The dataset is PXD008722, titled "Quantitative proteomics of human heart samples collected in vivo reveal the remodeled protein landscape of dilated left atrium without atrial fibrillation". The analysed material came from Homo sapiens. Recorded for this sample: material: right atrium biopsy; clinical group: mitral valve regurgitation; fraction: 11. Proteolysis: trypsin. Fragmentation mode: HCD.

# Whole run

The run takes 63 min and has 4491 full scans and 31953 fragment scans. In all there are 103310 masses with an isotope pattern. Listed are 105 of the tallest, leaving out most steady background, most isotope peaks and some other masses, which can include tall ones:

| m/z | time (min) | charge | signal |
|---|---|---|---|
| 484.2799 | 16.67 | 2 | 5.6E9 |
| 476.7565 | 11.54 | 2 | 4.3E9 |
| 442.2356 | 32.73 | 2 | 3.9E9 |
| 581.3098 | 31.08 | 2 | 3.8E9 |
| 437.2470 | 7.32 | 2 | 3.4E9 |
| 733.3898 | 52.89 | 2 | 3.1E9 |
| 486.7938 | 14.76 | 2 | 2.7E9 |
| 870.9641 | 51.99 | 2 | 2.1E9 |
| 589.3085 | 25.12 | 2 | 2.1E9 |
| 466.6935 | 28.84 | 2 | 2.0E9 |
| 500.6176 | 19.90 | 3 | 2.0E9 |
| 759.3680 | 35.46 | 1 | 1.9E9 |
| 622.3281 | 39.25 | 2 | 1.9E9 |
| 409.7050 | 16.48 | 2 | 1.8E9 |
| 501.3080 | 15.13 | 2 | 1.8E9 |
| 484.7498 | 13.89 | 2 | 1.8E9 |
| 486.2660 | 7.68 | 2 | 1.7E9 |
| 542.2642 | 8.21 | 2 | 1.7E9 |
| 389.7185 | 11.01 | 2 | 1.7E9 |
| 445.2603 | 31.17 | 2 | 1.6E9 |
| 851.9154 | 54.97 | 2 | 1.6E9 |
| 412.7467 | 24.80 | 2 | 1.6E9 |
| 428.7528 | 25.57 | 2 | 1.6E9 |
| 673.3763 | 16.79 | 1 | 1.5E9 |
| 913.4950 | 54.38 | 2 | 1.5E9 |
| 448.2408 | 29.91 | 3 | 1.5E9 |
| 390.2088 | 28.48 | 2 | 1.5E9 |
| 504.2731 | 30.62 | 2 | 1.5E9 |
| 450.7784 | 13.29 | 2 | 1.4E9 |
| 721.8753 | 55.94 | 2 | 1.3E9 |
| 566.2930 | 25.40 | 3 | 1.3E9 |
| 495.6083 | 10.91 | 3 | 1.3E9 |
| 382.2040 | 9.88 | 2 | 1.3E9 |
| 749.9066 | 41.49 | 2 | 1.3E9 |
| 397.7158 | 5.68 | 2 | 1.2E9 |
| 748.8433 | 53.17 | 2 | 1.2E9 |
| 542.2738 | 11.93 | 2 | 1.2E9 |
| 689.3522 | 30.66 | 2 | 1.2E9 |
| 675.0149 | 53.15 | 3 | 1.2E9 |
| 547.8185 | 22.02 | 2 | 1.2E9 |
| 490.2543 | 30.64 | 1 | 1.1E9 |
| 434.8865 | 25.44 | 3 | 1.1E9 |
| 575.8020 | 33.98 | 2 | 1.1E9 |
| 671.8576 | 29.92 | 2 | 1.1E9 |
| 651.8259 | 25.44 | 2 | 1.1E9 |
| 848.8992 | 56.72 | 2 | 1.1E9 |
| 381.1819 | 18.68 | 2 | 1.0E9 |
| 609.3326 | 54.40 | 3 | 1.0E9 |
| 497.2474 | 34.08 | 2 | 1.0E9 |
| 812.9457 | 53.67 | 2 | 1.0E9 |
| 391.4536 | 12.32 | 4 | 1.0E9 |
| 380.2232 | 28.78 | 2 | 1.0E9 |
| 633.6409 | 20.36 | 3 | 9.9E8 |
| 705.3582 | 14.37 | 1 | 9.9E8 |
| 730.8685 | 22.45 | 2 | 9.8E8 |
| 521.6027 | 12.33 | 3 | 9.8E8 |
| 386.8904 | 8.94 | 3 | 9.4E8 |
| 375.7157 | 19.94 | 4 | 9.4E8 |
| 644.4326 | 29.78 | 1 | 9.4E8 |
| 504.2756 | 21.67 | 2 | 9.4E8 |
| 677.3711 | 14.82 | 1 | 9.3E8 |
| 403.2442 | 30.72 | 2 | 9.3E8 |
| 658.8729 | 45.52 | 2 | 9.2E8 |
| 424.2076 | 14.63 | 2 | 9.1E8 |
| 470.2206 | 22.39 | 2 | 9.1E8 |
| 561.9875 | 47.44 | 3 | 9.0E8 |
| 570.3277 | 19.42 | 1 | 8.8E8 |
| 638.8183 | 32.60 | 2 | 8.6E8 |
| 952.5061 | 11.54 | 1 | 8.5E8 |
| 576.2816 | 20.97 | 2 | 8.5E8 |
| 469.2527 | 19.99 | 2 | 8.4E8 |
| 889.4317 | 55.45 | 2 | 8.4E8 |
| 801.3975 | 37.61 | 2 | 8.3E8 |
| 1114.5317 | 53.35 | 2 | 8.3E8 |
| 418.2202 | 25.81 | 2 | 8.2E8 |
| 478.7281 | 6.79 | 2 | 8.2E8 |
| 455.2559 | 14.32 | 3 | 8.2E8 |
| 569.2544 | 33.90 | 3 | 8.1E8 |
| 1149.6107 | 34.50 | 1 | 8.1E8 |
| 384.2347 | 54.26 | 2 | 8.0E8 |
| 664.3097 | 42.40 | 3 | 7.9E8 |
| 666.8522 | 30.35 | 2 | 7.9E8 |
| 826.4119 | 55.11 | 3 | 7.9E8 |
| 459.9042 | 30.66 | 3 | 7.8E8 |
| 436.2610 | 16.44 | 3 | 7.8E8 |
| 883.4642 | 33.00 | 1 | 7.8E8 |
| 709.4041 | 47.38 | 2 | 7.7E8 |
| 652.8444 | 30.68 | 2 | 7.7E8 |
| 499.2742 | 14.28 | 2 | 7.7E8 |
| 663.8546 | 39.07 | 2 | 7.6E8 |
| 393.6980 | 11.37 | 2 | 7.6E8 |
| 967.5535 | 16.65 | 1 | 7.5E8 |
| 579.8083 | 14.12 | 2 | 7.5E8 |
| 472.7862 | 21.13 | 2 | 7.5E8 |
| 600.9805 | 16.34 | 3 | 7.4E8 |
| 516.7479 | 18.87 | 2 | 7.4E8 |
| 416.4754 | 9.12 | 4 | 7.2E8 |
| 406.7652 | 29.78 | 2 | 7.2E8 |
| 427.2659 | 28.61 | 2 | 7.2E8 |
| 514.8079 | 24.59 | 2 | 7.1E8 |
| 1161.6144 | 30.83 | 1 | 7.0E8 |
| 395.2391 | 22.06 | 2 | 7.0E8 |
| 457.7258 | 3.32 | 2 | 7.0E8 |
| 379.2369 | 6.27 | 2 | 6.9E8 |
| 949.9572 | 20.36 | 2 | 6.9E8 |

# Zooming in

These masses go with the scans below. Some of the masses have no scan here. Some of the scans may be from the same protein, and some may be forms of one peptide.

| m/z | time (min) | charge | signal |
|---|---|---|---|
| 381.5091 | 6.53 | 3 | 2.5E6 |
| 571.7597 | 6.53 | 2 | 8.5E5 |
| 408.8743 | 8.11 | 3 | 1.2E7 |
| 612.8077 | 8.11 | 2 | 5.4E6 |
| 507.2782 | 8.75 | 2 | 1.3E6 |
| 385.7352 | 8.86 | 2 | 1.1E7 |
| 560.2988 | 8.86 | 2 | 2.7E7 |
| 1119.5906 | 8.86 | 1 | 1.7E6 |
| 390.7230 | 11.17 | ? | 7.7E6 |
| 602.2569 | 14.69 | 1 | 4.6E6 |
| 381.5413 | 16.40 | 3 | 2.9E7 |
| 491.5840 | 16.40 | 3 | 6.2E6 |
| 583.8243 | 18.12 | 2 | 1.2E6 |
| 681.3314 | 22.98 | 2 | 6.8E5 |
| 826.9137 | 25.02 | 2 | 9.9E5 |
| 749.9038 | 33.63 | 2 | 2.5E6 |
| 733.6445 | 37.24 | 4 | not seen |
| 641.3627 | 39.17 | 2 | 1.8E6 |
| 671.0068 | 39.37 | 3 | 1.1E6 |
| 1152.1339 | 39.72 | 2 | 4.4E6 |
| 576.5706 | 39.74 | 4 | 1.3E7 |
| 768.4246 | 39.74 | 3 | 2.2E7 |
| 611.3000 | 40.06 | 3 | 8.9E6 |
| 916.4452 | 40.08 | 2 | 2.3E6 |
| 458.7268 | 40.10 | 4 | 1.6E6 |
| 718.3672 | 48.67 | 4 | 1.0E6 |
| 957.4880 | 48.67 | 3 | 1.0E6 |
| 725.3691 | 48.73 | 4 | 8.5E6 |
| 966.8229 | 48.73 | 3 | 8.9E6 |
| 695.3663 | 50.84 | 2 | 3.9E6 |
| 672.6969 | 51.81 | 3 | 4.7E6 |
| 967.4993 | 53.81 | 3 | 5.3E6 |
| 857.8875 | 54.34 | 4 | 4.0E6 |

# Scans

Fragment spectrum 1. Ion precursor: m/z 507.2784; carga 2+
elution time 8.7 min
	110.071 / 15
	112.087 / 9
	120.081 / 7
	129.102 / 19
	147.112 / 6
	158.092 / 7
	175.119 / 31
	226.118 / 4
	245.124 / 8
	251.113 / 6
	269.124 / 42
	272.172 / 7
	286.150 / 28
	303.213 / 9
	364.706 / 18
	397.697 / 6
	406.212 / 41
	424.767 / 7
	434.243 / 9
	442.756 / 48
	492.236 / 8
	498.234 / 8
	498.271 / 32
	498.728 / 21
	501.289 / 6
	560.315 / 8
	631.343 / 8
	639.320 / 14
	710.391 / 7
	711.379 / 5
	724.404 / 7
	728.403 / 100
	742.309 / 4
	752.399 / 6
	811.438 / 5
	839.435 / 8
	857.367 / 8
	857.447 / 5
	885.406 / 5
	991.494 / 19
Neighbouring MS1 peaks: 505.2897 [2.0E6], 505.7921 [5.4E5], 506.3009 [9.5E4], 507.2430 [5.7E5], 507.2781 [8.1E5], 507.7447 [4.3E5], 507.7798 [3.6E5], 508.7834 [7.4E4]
Annotation:
175.119,y1 +R
560.315,y5
728.403,y7 +PA
364.706,y7++
442.756,y8++ +R
286.150,b2 +ER
639.320,b6
752.399,b7 +L
839.435,b8 +S
158.092,y1-NH3
245.124,y2-NH3
710.391,y7-H2O
711.379,y7-NH3
434.243,y8-NH3++
269.124,b2-NH3
724.404,a7
811.438,a8
498.271,parent-H2O++
226.118,int. PAG
112.087,imm. R-NH3
Leading candidate: ERPAGQLSR (prob. 99%)
Source protein: Segment polarity protein dishevelled homolog DVL-1 (DVL1, O14640)

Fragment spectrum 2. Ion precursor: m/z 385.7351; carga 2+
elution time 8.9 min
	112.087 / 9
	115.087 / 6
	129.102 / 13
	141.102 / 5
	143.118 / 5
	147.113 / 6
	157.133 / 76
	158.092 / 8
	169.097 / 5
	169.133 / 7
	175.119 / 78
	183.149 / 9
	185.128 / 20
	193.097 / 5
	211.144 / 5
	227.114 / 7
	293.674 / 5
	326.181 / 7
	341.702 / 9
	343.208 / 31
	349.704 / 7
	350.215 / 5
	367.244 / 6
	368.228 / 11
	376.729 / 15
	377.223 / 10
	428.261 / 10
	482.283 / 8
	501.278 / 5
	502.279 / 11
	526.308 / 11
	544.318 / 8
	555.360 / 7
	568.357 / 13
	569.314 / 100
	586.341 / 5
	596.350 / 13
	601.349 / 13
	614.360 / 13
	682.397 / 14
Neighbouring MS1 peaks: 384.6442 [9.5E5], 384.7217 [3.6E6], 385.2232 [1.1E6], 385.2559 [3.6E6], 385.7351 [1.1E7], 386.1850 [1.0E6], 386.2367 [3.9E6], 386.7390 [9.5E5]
Annotation: no ion series assigned
Leading candidate: unassigned

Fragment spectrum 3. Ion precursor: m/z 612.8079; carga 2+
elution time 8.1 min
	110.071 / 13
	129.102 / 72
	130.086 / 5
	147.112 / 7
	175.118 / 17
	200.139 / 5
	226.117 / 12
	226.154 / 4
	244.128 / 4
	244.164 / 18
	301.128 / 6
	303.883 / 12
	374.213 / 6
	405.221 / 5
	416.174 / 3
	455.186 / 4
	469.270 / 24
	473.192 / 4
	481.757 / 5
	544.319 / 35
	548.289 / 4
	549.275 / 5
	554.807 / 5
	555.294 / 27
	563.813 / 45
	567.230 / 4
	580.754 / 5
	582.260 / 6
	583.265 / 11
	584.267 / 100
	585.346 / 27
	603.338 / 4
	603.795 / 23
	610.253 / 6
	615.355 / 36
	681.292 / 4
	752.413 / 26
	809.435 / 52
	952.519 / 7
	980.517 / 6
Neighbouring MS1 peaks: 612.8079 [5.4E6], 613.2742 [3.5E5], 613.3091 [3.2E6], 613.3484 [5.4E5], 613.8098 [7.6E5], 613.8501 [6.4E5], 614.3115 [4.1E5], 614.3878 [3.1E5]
Annotation:
175.118,y1 +R
374.213,y4 +AGA
544.319,y6 +GL
615.355,y7 +A
752.413,y8 +H
809.435,y9 +G
405.221,y9++
469.270,y10++ +K
555.294,y12++ +GD
416.174,b4
610.253,b6 +GH
681.292,b7 +A
455.186,b5-H2O
582.260,a6
603.795,parent-H2O++
244.128,int. DK
110.071,imm. H
Leading candidate: N(deam)GDKGHAGLAGAR (prob. 99%)
Source protein: Collagen alpha-2(I) chain (COL1A2, P08123)

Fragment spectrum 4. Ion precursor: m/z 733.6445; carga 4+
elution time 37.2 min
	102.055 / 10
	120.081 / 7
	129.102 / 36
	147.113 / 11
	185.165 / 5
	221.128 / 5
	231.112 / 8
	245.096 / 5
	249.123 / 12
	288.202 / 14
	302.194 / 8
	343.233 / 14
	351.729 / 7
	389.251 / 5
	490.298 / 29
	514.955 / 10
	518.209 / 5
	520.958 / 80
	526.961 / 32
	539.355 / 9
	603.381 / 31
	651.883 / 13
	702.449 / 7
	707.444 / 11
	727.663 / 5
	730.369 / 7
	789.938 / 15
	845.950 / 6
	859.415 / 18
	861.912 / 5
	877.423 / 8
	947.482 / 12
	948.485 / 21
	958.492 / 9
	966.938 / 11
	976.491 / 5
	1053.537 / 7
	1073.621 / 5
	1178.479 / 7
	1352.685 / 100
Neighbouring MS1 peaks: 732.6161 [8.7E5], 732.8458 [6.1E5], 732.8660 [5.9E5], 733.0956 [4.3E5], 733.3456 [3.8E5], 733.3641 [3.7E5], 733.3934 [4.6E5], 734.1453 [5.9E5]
Annotation: no ion series assigned
Leading candidate: not identified

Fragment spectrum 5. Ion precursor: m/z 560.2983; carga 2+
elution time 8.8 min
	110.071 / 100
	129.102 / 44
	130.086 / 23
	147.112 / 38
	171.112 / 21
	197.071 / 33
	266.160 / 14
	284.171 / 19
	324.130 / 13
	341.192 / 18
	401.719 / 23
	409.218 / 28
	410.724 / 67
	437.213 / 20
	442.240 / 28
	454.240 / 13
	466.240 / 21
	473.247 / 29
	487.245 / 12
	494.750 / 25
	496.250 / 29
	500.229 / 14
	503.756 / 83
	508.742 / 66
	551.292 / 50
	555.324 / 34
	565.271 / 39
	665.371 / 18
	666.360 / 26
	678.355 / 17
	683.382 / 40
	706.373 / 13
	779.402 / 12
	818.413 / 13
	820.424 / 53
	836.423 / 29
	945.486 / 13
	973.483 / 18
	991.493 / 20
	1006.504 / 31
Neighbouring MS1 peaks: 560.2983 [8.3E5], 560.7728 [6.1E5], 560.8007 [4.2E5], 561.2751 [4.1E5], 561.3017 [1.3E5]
Annotation:
147.112,y1 +K
284.171,y2 +H
341.192,y3 +G
442.240,y4 +T
555.324,y5 +L
683.382,y6 +Q
410.724,y7++ +H
1006.504,y9 +GE
503.756,y9++
171.112,b2 +IG
437.213,b4 +EH
565.271,b5 +Q
678.355,b6 +L
779.402,b7 +T
836.423,b8 +G
973.483,b9 +H
487.245,b9++
129.102,y1-H2O
130.086,y1-NH3
266.160,y2-H2O
665.371,y6-H2O
666.360,y6-NH3
401.719,y7-H2O++
466.240,y8-H2O++
494.750,y9-H2O++
818.413,b8-H2O
409.218,a4
945.486,a9
551.292,parent-H2O++
324.130,int. GEH
110.071,imm. H
Leading candidate: IGEHQLTGHK (prob. 99%)
Source protein: 5'-AMP-activated protein kinase catalytic subunit alpha-2 (PRKAA2, P54646)

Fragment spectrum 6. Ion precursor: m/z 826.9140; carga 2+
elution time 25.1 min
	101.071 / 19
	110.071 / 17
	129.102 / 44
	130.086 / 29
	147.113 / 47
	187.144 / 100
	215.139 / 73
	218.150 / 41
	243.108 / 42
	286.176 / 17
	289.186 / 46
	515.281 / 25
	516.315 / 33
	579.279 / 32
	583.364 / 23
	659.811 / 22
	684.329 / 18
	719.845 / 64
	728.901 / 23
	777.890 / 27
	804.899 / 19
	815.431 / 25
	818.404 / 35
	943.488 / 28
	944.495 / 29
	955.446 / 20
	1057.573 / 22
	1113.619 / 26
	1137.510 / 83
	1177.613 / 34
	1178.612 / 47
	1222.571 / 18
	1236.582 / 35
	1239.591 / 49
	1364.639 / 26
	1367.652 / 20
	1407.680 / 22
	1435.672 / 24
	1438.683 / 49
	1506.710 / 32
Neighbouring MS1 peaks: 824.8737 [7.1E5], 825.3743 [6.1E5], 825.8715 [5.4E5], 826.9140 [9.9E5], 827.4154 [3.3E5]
Annotation:
147.113,y1 +K
218.150,y2 +A
289.186,y3 +A
516.315,y5 +VQ
955.446,y9
1239.591,y12 +GNL
1367.652,y13 +Q
684.329,y13++
1438.683,y14 +A
719.845,y14++
215.139,b2 +TI
286.176,b3 +A
1137.510,b11
1236.582,b12 +V
1364.639,b13 +Q
1435.672,b14 +A
1506.710,b15 +A
129.102,y1-H2O
130.086,y1-NH3
1222.571,y12-NH3
187.144,a2
1407.680,a14
818.404,parent-NH3++
101.071,imm. Q
Leading candidate: TIAQGNLSNTDVQAAK with a sodium ion in place of a proton (+21.982 Da); the site is not settled (prob. 90%)
Source protein: Cytochrome b-c1 complex subunit 2, mitochondrial (UQCRC2, P22695)

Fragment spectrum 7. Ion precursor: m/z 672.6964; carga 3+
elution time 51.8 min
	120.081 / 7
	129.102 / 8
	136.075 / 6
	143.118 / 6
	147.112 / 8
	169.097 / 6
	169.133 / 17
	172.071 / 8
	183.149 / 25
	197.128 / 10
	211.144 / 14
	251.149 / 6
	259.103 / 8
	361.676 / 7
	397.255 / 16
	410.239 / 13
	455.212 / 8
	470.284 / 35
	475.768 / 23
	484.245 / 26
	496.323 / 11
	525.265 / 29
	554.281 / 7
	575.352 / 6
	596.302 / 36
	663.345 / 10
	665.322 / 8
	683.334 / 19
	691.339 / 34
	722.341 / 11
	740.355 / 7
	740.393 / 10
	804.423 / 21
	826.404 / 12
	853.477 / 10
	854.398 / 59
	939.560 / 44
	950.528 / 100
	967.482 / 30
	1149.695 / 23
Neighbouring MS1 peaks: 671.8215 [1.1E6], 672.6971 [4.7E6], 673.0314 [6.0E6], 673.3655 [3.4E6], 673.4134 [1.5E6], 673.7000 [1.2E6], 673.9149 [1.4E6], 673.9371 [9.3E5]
Annotation: no ion series assigned
Leading candidate: unknown

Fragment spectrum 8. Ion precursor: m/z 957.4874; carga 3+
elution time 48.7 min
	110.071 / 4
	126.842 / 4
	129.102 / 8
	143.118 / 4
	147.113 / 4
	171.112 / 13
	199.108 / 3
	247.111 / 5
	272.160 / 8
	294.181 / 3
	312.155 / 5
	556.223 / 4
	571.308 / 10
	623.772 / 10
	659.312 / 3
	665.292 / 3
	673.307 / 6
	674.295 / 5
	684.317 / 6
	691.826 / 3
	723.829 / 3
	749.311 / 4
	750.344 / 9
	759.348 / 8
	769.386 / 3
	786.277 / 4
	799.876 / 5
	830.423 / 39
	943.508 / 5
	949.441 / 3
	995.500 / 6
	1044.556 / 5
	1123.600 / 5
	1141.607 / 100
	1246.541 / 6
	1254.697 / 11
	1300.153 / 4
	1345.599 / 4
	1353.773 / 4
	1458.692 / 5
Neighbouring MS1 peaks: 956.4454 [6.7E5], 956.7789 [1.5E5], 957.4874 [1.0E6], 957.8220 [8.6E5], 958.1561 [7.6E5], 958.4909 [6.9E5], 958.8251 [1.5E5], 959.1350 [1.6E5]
Annotation:
147.113,y1 +K
830.423,y7
943.508,y8 +I
1044.556,y9 +T
1141.607,y10 +P
571.308,y10++
1254.697,y11 +L
1300.153,y23++
171.112,b2 +VA
272.160,b3 +T
769.386,b7
759.348,b14++
129.102,y1-H2O
1123.600,y10-H2O
750.344,b14-H2O++
799.876,b15-H2O++
143.118,a2
199.108,int. TP
247.111,int. VM(ox)
312.155,int. PVD
556.223,int. PEEEA
684.317,int. PEEEAK
Leading candidate: VATPVDWKDGDSVM(ox)VLPTIPEEEAKK (prob. 90%)
Source protein: Peroxiredoxin-6 (PRDX6, P30041)

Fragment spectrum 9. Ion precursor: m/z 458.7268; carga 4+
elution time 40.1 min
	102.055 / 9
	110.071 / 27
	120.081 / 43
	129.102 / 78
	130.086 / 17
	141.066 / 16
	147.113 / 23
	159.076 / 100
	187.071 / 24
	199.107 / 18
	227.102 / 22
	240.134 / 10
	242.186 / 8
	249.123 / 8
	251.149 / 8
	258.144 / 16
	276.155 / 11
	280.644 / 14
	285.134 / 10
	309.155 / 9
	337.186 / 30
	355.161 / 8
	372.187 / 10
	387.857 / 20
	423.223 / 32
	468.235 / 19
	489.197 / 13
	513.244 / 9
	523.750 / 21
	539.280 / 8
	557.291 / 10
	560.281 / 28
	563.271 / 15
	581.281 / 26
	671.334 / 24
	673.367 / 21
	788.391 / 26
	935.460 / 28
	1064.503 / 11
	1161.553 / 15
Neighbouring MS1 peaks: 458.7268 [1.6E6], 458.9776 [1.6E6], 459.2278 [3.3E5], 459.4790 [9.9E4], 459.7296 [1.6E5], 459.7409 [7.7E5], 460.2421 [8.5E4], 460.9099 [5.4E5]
Annotation:
147.113,y1 +K
276.155,y2 +E
423.223,y3 +F
560.281,y4 +H
280.644,y4++
673.367,y5 +L
337.186,y5++
788.391,y6 +D
935.460,y7 +F
468.235,y7++
1064.503,y8 +E
1161.553,y9 +P
581.281,y9++
387.857,y9+++
187.071,b2 +DA
557.291,b5 +IKE
671.334,b6 +N
129.102,y1-H2O
130.086,y1-NH3
258.144,y2-H2O
523.750,y8-H2O++
539.280,b5-H2O
159.076,a2
199.107,int. PE-CO
227.102,int. PE
242.186,int. IK
251.149,int. LH
285.134,int. HF
372.187,int. KEN
489.197,int. PEFD
513.244,int. FDLH
102.055,imm. E
110.071,imm. H
120.081,imm. F
Leading candidate: DAIKENPEFDLHFEK (prob. 99%)
Source protein: Exocyst complex component 1 (EXOC1, Q9NV70)

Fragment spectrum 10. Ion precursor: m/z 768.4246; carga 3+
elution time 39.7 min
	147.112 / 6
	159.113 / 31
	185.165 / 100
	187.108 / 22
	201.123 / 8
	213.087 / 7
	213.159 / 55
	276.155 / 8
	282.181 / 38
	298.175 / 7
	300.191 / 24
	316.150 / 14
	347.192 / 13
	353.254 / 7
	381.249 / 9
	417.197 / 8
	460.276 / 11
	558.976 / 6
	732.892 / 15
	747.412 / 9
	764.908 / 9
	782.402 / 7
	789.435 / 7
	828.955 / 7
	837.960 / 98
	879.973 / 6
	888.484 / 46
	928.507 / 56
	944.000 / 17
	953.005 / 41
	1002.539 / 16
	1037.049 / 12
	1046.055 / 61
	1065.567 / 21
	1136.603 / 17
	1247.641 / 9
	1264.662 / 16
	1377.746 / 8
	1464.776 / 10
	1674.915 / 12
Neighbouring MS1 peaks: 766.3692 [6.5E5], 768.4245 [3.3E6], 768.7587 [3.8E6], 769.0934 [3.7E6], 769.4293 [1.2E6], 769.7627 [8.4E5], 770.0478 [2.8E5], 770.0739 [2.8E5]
Annotation:
147.112,y1 +K
276.155,y2 +E
347.192,y3 +A
460.276,y4 +L
928.507,y8
1065.567,y9 +H
1136.603,y10 +A
1264.662,y11 +Q
1377.746,y12 +I
1464.776,y13 +S
732.892,y13++
789.435,y14++ +L
1674.915,y15 +P
837.960,y15++
888.484,y16++ +T
953.005,y17++ +E
1002.539,y18++ +V
1046.055,y19++ +S
213.159,b2 +VL
300.191,b3 +S
1247.641,y11-NH3
828.955,y15-H2O++
879.973,y16-NH3++
944.000,y17-H2O++
1037.049,y19-H2O++
282.181,b3-H2O
381.249,b4-H2O
185.165,a2
159.113,int. SV-CO
187.108,int. SV
201.123,int. LS
298.175,int. PLS
316.150,int. SVE
417.197,int. SVET
Leading candidate: VLSVETPLSIQAHPNKELAEK (prob. 99%)
Source protein: Mannose-6-phosphate isomerase (MPI, P34949)

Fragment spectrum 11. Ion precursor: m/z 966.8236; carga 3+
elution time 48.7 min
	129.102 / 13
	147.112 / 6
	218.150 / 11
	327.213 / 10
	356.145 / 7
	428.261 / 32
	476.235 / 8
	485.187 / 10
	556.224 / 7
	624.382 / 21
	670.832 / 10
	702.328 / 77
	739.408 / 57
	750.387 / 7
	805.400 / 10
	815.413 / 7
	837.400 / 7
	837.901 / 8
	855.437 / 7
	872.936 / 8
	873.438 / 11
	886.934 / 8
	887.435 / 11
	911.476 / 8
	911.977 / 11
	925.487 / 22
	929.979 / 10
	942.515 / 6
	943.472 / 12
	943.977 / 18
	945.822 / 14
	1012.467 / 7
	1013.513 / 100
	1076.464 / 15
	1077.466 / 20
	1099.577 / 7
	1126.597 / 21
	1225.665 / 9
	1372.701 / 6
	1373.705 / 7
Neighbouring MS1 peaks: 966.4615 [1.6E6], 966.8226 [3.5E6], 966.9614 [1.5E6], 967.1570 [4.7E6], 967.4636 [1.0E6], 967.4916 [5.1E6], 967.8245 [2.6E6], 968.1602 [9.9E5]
Annotation:
147.112,y1 +K
218.150,y2 +A
476.235,y4 +EE
702.328,y6 +PE
815.413,y7 +I
1013.513,y9 +PT
1126.597,y10 +L
1225.665,y11 +V
1372.701,y12 +M(ox)
327.213,b3 +RVA
428.261,b4 +T
624.382,b6 +PV
739.408,b7 +D
925.487,b8 +W
670.832,b12++
837.400,b15++ +SVM(ox)
886.934,b16++ +V
943.472,b17++ +L
129.102,y1-H2O
356.145,int. PEE
485.187,int. PEEE
556.224,int. PEEEA
837.901,b15++ isotope
887.435,b16++ isotope
943.977,b17++ isotope
1373.705,y12 isotope
Leading candidate: RVATPVDWKDGDSVM(ox)VLPTIPEEEAK (prob. 99%)
Source protein: Peroxiredoxin-6 (PRDX6, P30041)

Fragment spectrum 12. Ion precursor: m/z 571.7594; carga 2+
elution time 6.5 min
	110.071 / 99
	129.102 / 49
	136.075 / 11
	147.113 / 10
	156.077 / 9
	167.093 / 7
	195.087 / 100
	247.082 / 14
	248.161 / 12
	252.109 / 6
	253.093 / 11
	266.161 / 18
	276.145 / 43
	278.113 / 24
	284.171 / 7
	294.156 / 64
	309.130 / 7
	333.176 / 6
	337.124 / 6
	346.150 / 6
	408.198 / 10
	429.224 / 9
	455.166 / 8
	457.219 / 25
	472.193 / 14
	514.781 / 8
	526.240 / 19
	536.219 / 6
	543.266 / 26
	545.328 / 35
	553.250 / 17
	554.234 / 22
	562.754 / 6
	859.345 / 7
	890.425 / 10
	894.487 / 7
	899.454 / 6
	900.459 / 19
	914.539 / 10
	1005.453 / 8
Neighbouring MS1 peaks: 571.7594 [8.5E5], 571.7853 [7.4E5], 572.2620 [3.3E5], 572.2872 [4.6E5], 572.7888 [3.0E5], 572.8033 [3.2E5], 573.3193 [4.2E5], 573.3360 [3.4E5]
Annotation:
147.113,y1 +K
284.171,y2 +H
890.425,y7
1005.453,y8 +N(deam)
253.093,b2 +HN(deam)
859.345,b7
129.102,y1-H2O
266.161,y2-H2O
408.198,y6-H2O++
562.754,parent-H2O++
110.071,imm. H
Leading candidate: HN(deam)GPEHWHK (prob. 85%) or something unlisted (prob. 15%)
Source protein: Carbonic anhydrase 2 (CA2, P00918)

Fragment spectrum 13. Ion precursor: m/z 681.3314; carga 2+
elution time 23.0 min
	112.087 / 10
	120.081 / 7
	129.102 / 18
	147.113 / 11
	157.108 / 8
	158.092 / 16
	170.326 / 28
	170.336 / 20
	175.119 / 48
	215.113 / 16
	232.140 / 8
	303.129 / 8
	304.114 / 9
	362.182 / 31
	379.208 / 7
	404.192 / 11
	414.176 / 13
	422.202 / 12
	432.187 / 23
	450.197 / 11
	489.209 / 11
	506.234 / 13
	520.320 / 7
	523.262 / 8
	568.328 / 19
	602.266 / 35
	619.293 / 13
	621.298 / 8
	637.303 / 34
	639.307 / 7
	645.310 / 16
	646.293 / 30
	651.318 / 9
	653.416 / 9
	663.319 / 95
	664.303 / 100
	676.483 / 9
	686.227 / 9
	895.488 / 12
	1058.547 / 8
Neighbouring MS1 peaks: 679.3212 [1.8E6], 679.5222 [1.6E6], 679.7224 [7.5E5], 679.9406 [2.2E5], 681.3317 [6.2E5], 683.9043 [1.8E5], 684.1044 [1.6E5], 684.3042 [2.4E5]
Annotation:
147.113,y1 +K
895.488,y8
1058.547,y9 +Y
304.114,b3 +STD
129.102,y1-H2O
Leading candidate: STDYGKYEGLTK (prob. 90%)
Source protein: Exocyst complex component 1 (EXOC1, Q9NV70)

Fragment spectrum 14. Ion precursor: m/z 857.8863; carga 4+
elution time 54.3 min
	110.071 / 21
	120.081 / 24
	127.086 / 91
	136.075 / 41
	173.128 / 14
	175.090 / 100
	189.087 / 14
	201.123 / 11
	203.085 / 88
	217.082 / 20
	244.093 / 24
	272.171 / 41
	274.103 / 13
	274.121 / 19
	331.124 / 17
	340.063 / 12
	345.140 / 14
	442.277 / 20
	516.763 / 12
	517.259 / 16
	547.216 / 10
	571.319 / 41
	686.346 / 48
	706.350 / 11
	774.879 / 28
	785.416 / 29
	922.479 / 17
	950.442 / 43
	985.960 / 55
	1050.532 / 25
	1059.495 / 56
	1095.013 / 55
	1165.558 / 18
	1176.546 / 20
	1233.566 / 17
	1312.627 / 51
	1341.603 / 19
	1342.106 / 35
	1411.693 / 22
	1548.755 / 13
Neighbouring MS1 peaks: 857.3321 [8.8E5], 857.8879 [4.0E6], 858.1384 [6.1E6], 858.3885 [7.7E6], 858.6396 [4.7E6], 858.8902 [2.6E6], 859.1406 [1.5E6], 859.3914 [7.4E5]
Annotation:
272.171,y2 +PR
442.277,y4 +AV
571.319,y5 +E
686.346,y6 +D
785.416,y7 +V
922.479,y8 +H
1050.532,y9 +Q
1165.558,y10 +D
1312.627,y11 +F
1411.693,y12 +V
706.350,y12++
1548.755,y13 +H
774.879,y13++
950.442,y16++ +GMY
985.960,y17++ +A
1059.495,y18++ +F
1095.013,y19++ +A
1176.546,y20++ +Y
1233.566,y21++ +N
1341.603,y23++ +SE
203.085,b2 +AM
274.121,b3 +A
547.216,b6 +GDT
516.763,y9-H2O++
517.259,y9-NH3++
175.090,a2
173.128,int. SL-CO
189.087,int. TS
201.123,int. SL
217.082,int. DT
244.093,int. EN
274.103,int. GDT
331.124,int. SEN
345.140,int. AGDT
110.071,imm. H
120.081,imm. F
136.075,imm. Y
1342.106,y23++ isotope
Leading candidate: AMAGDTSLSENYAFAGMYHVFDQHVDEAVPR (prob. 99%)
Source protein: WD repeat-containing protein 13 (WDR13, Q9H1Z4)

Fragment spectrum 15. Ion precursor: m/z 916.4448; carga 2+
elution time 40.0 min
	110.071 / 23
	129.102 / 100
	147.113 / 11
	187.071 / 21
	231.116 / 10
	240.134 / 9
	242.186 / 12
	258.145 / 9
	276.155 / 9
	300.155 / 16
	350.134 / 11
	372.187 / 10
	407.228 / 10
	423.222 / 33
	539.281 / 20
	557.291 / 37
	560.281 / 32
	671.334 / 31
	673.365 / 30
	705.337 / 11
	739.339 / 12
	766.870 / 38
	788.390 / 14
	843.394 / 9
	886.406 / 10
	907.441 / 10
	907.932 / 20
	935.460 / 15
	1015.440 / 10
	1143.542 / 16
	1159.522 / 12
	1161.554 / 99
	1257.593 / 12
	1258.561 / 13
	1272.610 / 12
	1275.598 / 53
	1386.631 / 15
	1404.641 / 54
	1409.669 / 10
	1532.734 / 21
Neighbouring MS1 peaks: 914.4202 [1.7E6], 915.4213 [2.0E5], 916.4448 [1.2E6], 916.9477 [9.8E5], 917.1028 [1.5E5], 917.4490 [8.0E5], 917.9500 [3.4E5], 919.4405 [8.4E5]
The same neutral mass as scan 9, at another charge and at about the same time. Recurring here: scan 9's y1, y2, y3, y4, y5, y6, y7 and y9.
Annotation:
147.113,y1 +K
276.155,y2 +E
423.222,y3 +F
560.281,y4 +H
673.365,y5 +L
788.390,y6 +D
935.460,y7 +F
1161.554,y9 +PE
1275.598,y10 +N
1404.641,y11 +E
1532.734,y12 +K
766.870,y12++
187.071,b2 +DA
300.155,b3 +I
557.291,b5 +KE
671.334,b6 +N
1159.522,b10
1272.610,b11 +L
1409.669,b12 +H
705.337,b12++
843.394,b14++ +FE
129.102,y1-H2O
258.145,y2-H2O
1143.542,y9-H2O
1257.593,y10-H2O
1258.561,y10-NH3
1386.631,y11-H2O
539.281,b5-H2O
907.441,parent-H2O++
907.932,parent-NH3++
242.186,int. IK
372.187,int. KEN
739.339,int. PEFDLH
110.071,imm. H
Leading candidate: DAIKENPEFDLHFEK (prob. 99%)
Source protein: Exocyst complex component 1 (EXOC1, Q9NV70)

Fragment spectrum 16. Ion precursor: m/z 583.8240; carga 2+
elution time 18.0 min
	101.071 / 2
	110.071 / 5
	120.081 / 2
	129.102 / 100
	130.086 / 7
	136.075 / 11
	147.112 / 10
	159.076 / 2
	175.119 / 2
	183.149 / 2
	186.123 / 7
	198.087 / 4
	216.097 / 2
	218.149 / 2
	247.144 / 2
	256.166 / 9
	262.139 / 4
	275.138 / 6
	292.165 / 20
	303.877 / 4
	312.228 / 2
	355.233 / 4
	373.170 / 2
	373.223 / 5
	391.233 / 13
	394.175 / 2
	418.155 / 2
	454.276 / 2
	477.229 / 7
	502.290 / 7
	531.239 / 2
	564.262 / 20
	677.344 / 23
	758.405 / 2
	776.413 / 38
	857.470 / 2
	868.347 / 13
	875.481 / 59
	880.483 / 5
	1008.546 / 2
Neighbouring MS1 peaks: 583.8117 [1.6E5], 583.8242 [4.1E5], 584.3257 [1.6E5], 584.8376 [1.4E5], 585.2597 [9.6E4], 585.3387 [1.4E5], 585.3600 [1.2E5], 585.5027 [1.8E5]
Annotation:
147.112,y1 +K
262.139,y2 +D
477.229,y4 +SQ
564.262,y5 +S
677.344,y6 +L
776.413,y7 +V
875.481,y8 +V
502.290,y9++ +K
292.165,b2 +YK
391.233,b3 +V
129.102,y1-H2O
130.086,y1-NH3
373.170,y3-NH3
758.405,y7-H2O
857.470,y8-H2O
275.138,b2-NH3
373.223,b3-H2O
198.087,int. SQ-H2O
216.097,int. SQ
312.228,int. VVL
418.155,int. SSQD
101.071,imm. Q
136.075,imm. Y
Leading candidate: YKVVLSSQDK (prob. 99%)
Source protein: BOS complex subunit NOMO1 (NOMO1, Q15155) (or a close relative)

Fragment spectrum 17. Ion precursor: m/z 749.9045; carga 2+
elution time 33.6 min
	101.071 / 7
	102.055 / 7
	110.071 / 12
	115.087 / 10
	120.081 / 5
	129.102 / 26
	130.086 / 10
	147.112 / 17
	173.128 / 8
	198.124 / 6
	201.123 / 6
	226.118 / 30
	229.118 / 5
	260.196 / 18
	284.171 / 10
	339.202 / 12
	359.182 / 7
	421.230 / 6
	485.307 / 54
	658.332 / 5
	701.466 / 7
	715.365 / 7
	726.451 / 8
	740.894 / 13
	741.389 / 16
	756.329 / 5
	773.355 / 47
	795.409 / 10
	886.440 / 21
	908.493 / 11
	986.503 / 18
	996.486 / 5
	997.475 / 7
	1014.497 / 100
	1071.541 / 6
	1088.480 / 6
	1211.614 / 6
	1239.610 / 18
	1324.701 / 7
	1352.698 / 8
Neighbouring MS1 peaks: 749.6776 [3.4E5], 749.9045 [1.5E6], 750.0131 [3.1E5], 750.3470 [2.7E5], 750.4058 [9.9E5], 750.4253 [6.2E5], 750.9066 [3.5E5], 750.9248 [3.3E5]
Annotation:
147.112,y1 +K
260.196,y2 +L
485.307,y4 +PQ
726.451,y6 +LQ
359.182,b2 +RW(ox)
658.332,b5 +EVA
773.355,b6 +D
886.440,b7 +L
1014.497,b8 +Q
1239.610,b10 +PQ
1352.698,b11 +L
129.102,y1-H2O
130.086,y1-NH3
756.329,b6-NH3
996.486,b8-H2O
997.475,b8-NH3
986.503,a8
1211.614,a10
1324.701,a11
740.894,parent-H2O++
741.389,parent-NH3++
198.124,int. QP-CO
201.123,int. EV-CO
226.118,int. QP
229.118,int. EV
339.202,int. LQP
101.071,imm. Q
102.055,imm. E
Leading candidate: RW(ox)EVADLQPQLK (prob. 75%) or something unlisted (prob. 25%)
Source protein: Cytochrome b-c1 complex subunit 2, mitochondrial (UQCRC2, P22695), if the peptide is right

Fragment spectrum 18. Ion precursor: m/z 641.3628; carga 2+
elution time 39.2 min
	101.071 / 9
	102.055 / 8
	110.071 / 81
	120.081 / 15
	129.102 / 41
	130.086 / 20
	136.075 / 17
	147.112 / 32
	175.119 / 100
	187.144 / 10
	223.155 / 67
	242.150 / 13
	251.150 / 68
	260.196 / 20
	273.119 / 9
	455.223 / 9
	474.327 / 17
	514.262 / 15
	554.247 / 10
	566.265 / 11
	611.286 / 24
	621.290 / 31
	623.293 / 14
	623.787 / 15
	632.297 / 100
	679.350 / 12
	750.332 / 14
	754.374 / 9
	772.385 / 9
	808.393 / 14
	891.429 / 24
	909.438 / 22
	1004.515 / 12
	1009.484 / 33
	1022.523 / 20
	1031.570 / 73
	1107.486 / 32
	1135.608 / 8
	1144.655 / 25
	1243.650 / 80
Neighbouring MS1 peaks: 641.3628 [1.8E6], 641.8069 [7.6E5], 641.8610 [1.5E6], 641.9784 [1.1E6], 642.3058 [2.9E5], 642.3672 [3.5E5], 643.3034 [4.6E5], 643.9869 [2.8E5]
Annotation:
147.112,y1 +K
260.196,y2 +L
474.327,y4 +TL
1031.570,y9
1144.655,y10 +L
251.150,b2 +HL
566.265,b5 +SNN
679.350,b6 +L
808.393,b7 +E
909.438,b8 +T
455.223,b8++
1022.523,b9 +L
1135.608,b10 +L
129.102,y1-H2O
130.086,y1-NH3
891.429,b8-H2O
1004.515,b9-H2O
223.155,a2
102.055,imm. E
110.071,imm. H
Leading candidate: HLSNNLETLLK (prob. 99%)
Source protein: F-box/WD repeat-containing protein 2 (FBXW2, Q9UKT8)

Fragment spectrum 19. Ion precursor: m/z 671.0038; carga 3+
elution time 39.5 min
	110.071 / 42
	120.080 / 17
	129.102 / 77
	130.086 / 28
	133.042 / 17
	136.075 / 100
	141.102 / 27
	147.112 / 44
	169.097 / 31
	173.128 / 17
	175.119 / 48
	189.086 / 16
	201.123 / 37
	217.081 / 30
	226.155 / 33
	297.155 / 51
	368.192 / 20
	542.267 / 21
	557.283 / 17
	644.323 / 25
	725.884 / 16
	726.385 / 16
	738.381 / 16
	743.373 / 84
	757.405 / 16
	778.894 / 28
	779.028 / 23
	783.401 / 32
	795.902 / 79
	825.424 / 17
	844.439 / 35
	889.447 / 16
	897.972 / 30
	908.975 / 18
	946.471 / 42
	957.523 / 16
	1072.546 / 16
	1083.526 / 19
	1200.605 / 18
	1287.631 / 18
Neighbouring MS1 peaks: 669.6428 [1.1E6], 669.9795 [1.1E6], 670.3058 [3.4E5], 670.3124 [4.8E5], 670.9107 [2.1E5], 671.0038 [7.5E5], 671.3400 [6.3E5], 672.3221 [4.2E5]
Annotation:
175.119,y1 +R
757.405,y6
844.439,y7 +S
957.523,y8 +L
1072.546,y9 +D
1200.605,y11 +GA
1287.631,y12 +S
644.323,y12++
743.373,y14++ +PT
778.894,y15++ +A
297.155,int. PAQ
368.192,int. APAQ
110.071,imm. H
Leading candidate: SAPAQAPTSGADLSAHLW(kyn)AR (prob. 35%) or something unlisted (prob. 65%)
Source protein: Isoform 2 of 5'-nucleotidase domain-containing protein 2 (NT5DC2, Q9H857-2), if the peptide is right

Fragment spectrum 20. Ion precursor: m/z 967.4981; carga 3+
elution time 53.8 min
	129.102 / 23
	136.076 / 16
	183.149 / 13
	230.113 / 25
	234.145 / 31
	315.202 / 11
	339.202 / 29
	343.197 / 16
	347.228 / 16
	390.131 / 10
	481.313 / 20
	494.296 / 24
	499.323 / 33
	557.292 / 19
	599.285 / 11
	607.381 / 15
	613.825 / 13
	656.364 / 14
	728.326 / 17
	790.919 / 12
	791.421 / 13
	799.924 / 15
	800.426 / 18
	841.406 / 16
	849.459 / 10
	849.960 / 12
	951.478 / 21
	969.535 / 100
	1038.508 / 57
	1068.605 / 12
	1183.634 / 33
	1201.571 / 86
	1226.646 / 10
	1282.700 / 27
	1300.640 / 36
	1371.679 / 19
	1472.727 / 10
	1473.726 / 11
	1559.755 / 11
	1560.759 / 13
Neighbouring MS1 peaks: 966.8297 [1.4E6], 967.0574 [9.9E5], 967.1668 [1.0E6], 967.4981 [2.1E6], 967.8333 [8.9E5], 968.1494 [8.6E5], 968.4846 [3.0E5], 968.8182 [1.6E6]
Annotation: no ion series assigned
Leading candidate: no reliable match

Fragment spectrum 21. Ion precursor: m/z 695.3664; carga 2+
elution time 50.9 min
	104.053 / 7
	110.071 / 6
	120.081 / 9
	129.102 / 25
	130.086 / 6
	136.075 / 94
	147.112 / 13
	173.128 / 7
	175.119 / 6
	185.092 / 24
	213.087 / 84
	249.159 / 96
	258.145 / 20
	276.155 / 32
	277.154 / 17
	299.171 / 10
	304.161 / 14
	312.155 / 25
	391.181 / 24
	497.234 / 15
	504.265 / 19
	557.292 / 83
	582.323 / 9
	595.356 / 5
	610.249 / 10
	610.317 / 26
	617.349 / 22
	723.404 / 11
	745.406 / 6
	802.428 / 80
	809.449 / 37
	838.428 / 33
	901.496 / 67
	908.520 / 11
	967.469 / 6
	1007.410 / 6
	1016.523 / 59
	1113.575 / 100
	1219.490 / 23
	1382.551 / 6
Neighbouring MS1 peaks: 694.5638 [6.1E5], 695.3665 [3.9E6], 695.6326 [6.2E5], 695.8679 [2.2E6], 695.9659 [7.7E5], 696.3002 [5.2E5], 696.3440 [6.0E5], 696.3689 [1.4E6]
Annotation:
147.112,y1 +K
276.155,y2 +E
391.181,y3 +D
504.265,y4 +I
617.349,y5 +L
745.406,y6 +Q
802.428,y7 +G
901.496,y8 +V
1016.523,y9 +D
1113.575,y10 +P
557.292,y10++
277.154,b2 +LY
129.102,y1-H2O
130.086,y1-NH3
258.145,y2-H2O
249.159,a2
185.092,int. PD-CO
213.087,int. PD
299.171,int. GQL
312.155,int. PDV
497.234,int. PDVGQ
610.317,int. PDVGQL
136.075,imm. Y
Leading candidate: LYPDVGQLIDEK (prob. 99%)
Source protein: Isoform T1 of Sestrin-1 (SESN1, Q9Y6P5-2) (or a close relative)

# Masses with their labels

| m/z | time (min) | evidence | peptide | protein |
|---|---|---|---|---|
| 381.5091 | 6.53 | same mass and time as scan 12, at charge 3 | HN(deam)GPEHWHK | CA2 |
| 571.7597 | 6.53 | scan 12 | HN(deam)GPEHWHK | CA2 |
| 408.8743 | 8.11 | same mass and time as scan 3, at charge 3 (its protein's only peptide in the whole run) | N(deam)GDKGHAGLAGAR | COL1A2 (rests on one peptide) |
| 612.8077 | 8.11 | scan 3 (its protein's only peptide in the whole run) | N(deam)GDKGHAGLAGAR | COL1A2 (rests on one peptide) |
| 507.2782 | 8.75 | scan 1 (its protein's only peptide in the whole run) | ERPAGQLSR | DVL1 (rests on one peptide) |
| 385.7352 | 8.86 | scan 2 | unassigned | - |
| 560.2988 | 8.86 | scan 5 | IGEHQLTGHK | PRKAA2 |
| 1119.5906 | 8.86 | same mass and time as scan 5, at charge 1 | IGEHQLTGHK | PRKAA2 |
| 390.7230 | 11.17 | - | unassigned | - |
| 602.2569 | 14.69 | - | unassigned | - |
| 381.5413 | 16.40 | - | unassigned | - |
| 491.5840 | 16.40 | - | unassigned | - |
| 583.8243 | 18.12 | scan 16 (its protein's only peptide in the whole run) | YKVVLSSQDK | NOMO1 (or a close relative) (rests on one peptide) |
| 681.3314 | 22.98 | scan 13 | STDYGKYEGLTK | EXOC1 |
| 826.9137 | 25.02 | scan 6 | TIAQGNLSNTDVQAAK + a sodium ion in place of a proton (+21.982 Da) (site open) | UQCRC2 |
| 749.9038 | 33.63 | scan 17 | RW(ox)EVADLQPQLK (uncertain) | UQCRC2, if the peptide is right |
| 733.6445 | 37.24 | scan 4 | unassigned | - |
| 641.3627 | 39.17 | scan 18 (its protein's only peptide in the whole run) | HLSNNLETLLK | FBXW2 (rests on one peptide) |
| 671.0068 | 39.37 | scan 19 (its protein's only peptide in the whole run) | SAPAQAPTSGADLSAHLW(kyn)AR (only a guess) | NT5DC2, if the peptide is right (rests on one peptide) |
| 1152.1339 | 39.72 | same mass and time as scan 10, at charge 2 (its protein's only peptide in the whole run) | VLSVETPLSIQAHPNKELAEK | MPI (rests on one peptide) |
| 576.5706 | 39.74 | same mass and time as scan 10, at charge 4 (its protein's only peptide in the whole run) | VLSVETPLSIQAHPNKELAEK | MPI (rests on one peptide) |
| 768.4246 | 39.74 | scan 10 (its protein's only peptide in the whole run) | VLSVETPLSIQAHPNKELAEK | MPI (rests on one peptide) |
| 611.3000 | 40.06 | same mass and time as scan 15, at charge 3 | DAIKENPEFDLHFEK | EXOC1 |
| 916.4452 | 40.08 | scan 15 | DAIKENPEFDLHFEK | EXOC1 |
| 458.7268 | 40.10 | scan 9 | DAIKENPEFDLHFEK | EXOC1 |
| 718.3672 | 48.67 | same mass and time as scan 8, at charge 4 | VATPVDWKDGDSVM(ox)VLPTIPEEEAKK | PRDX6 |
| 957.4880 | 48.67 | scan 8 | VATPVDWKDGDSVM(ox)VLPTIPEEEAKK | PRDX6 |
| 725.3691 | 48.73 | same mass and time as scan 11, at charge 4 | RVATPVDWKDGDSVM(ox)VLPTIPEEEAK | PRDX6 |
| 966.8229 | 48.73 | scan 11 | RVATPVDWKDGDSVM(ox)VLPTIPEEEAK | PRDX6 |
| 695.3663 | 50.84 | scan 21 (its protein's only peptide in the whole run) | LYPDVGQLIDEK | SESN1 (or a close relative) (rests on one peptide) |
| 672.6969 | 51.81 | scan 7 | unassigned | - |
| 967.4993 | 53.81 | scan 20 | unassigned | - |
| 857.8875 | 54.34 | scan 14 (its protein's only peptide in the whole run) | AMAGDTSLSENYAFAGMYHVFDQHVDEAVPR | WDR13 (rests on one peptide) |

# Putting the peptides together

- Scans 8 and 11: 2 peptides of Peroxiredoxin-6 (PRDX6, P30041). These scans cover residues 174-200 of its 224 residues.
- Scans 9, 13 and 15: 2 peptides of Exocyst complex component 1 (EXOC1, Q9NV70). These scans cover residues 82-96 and 397-408 of its 894 residues.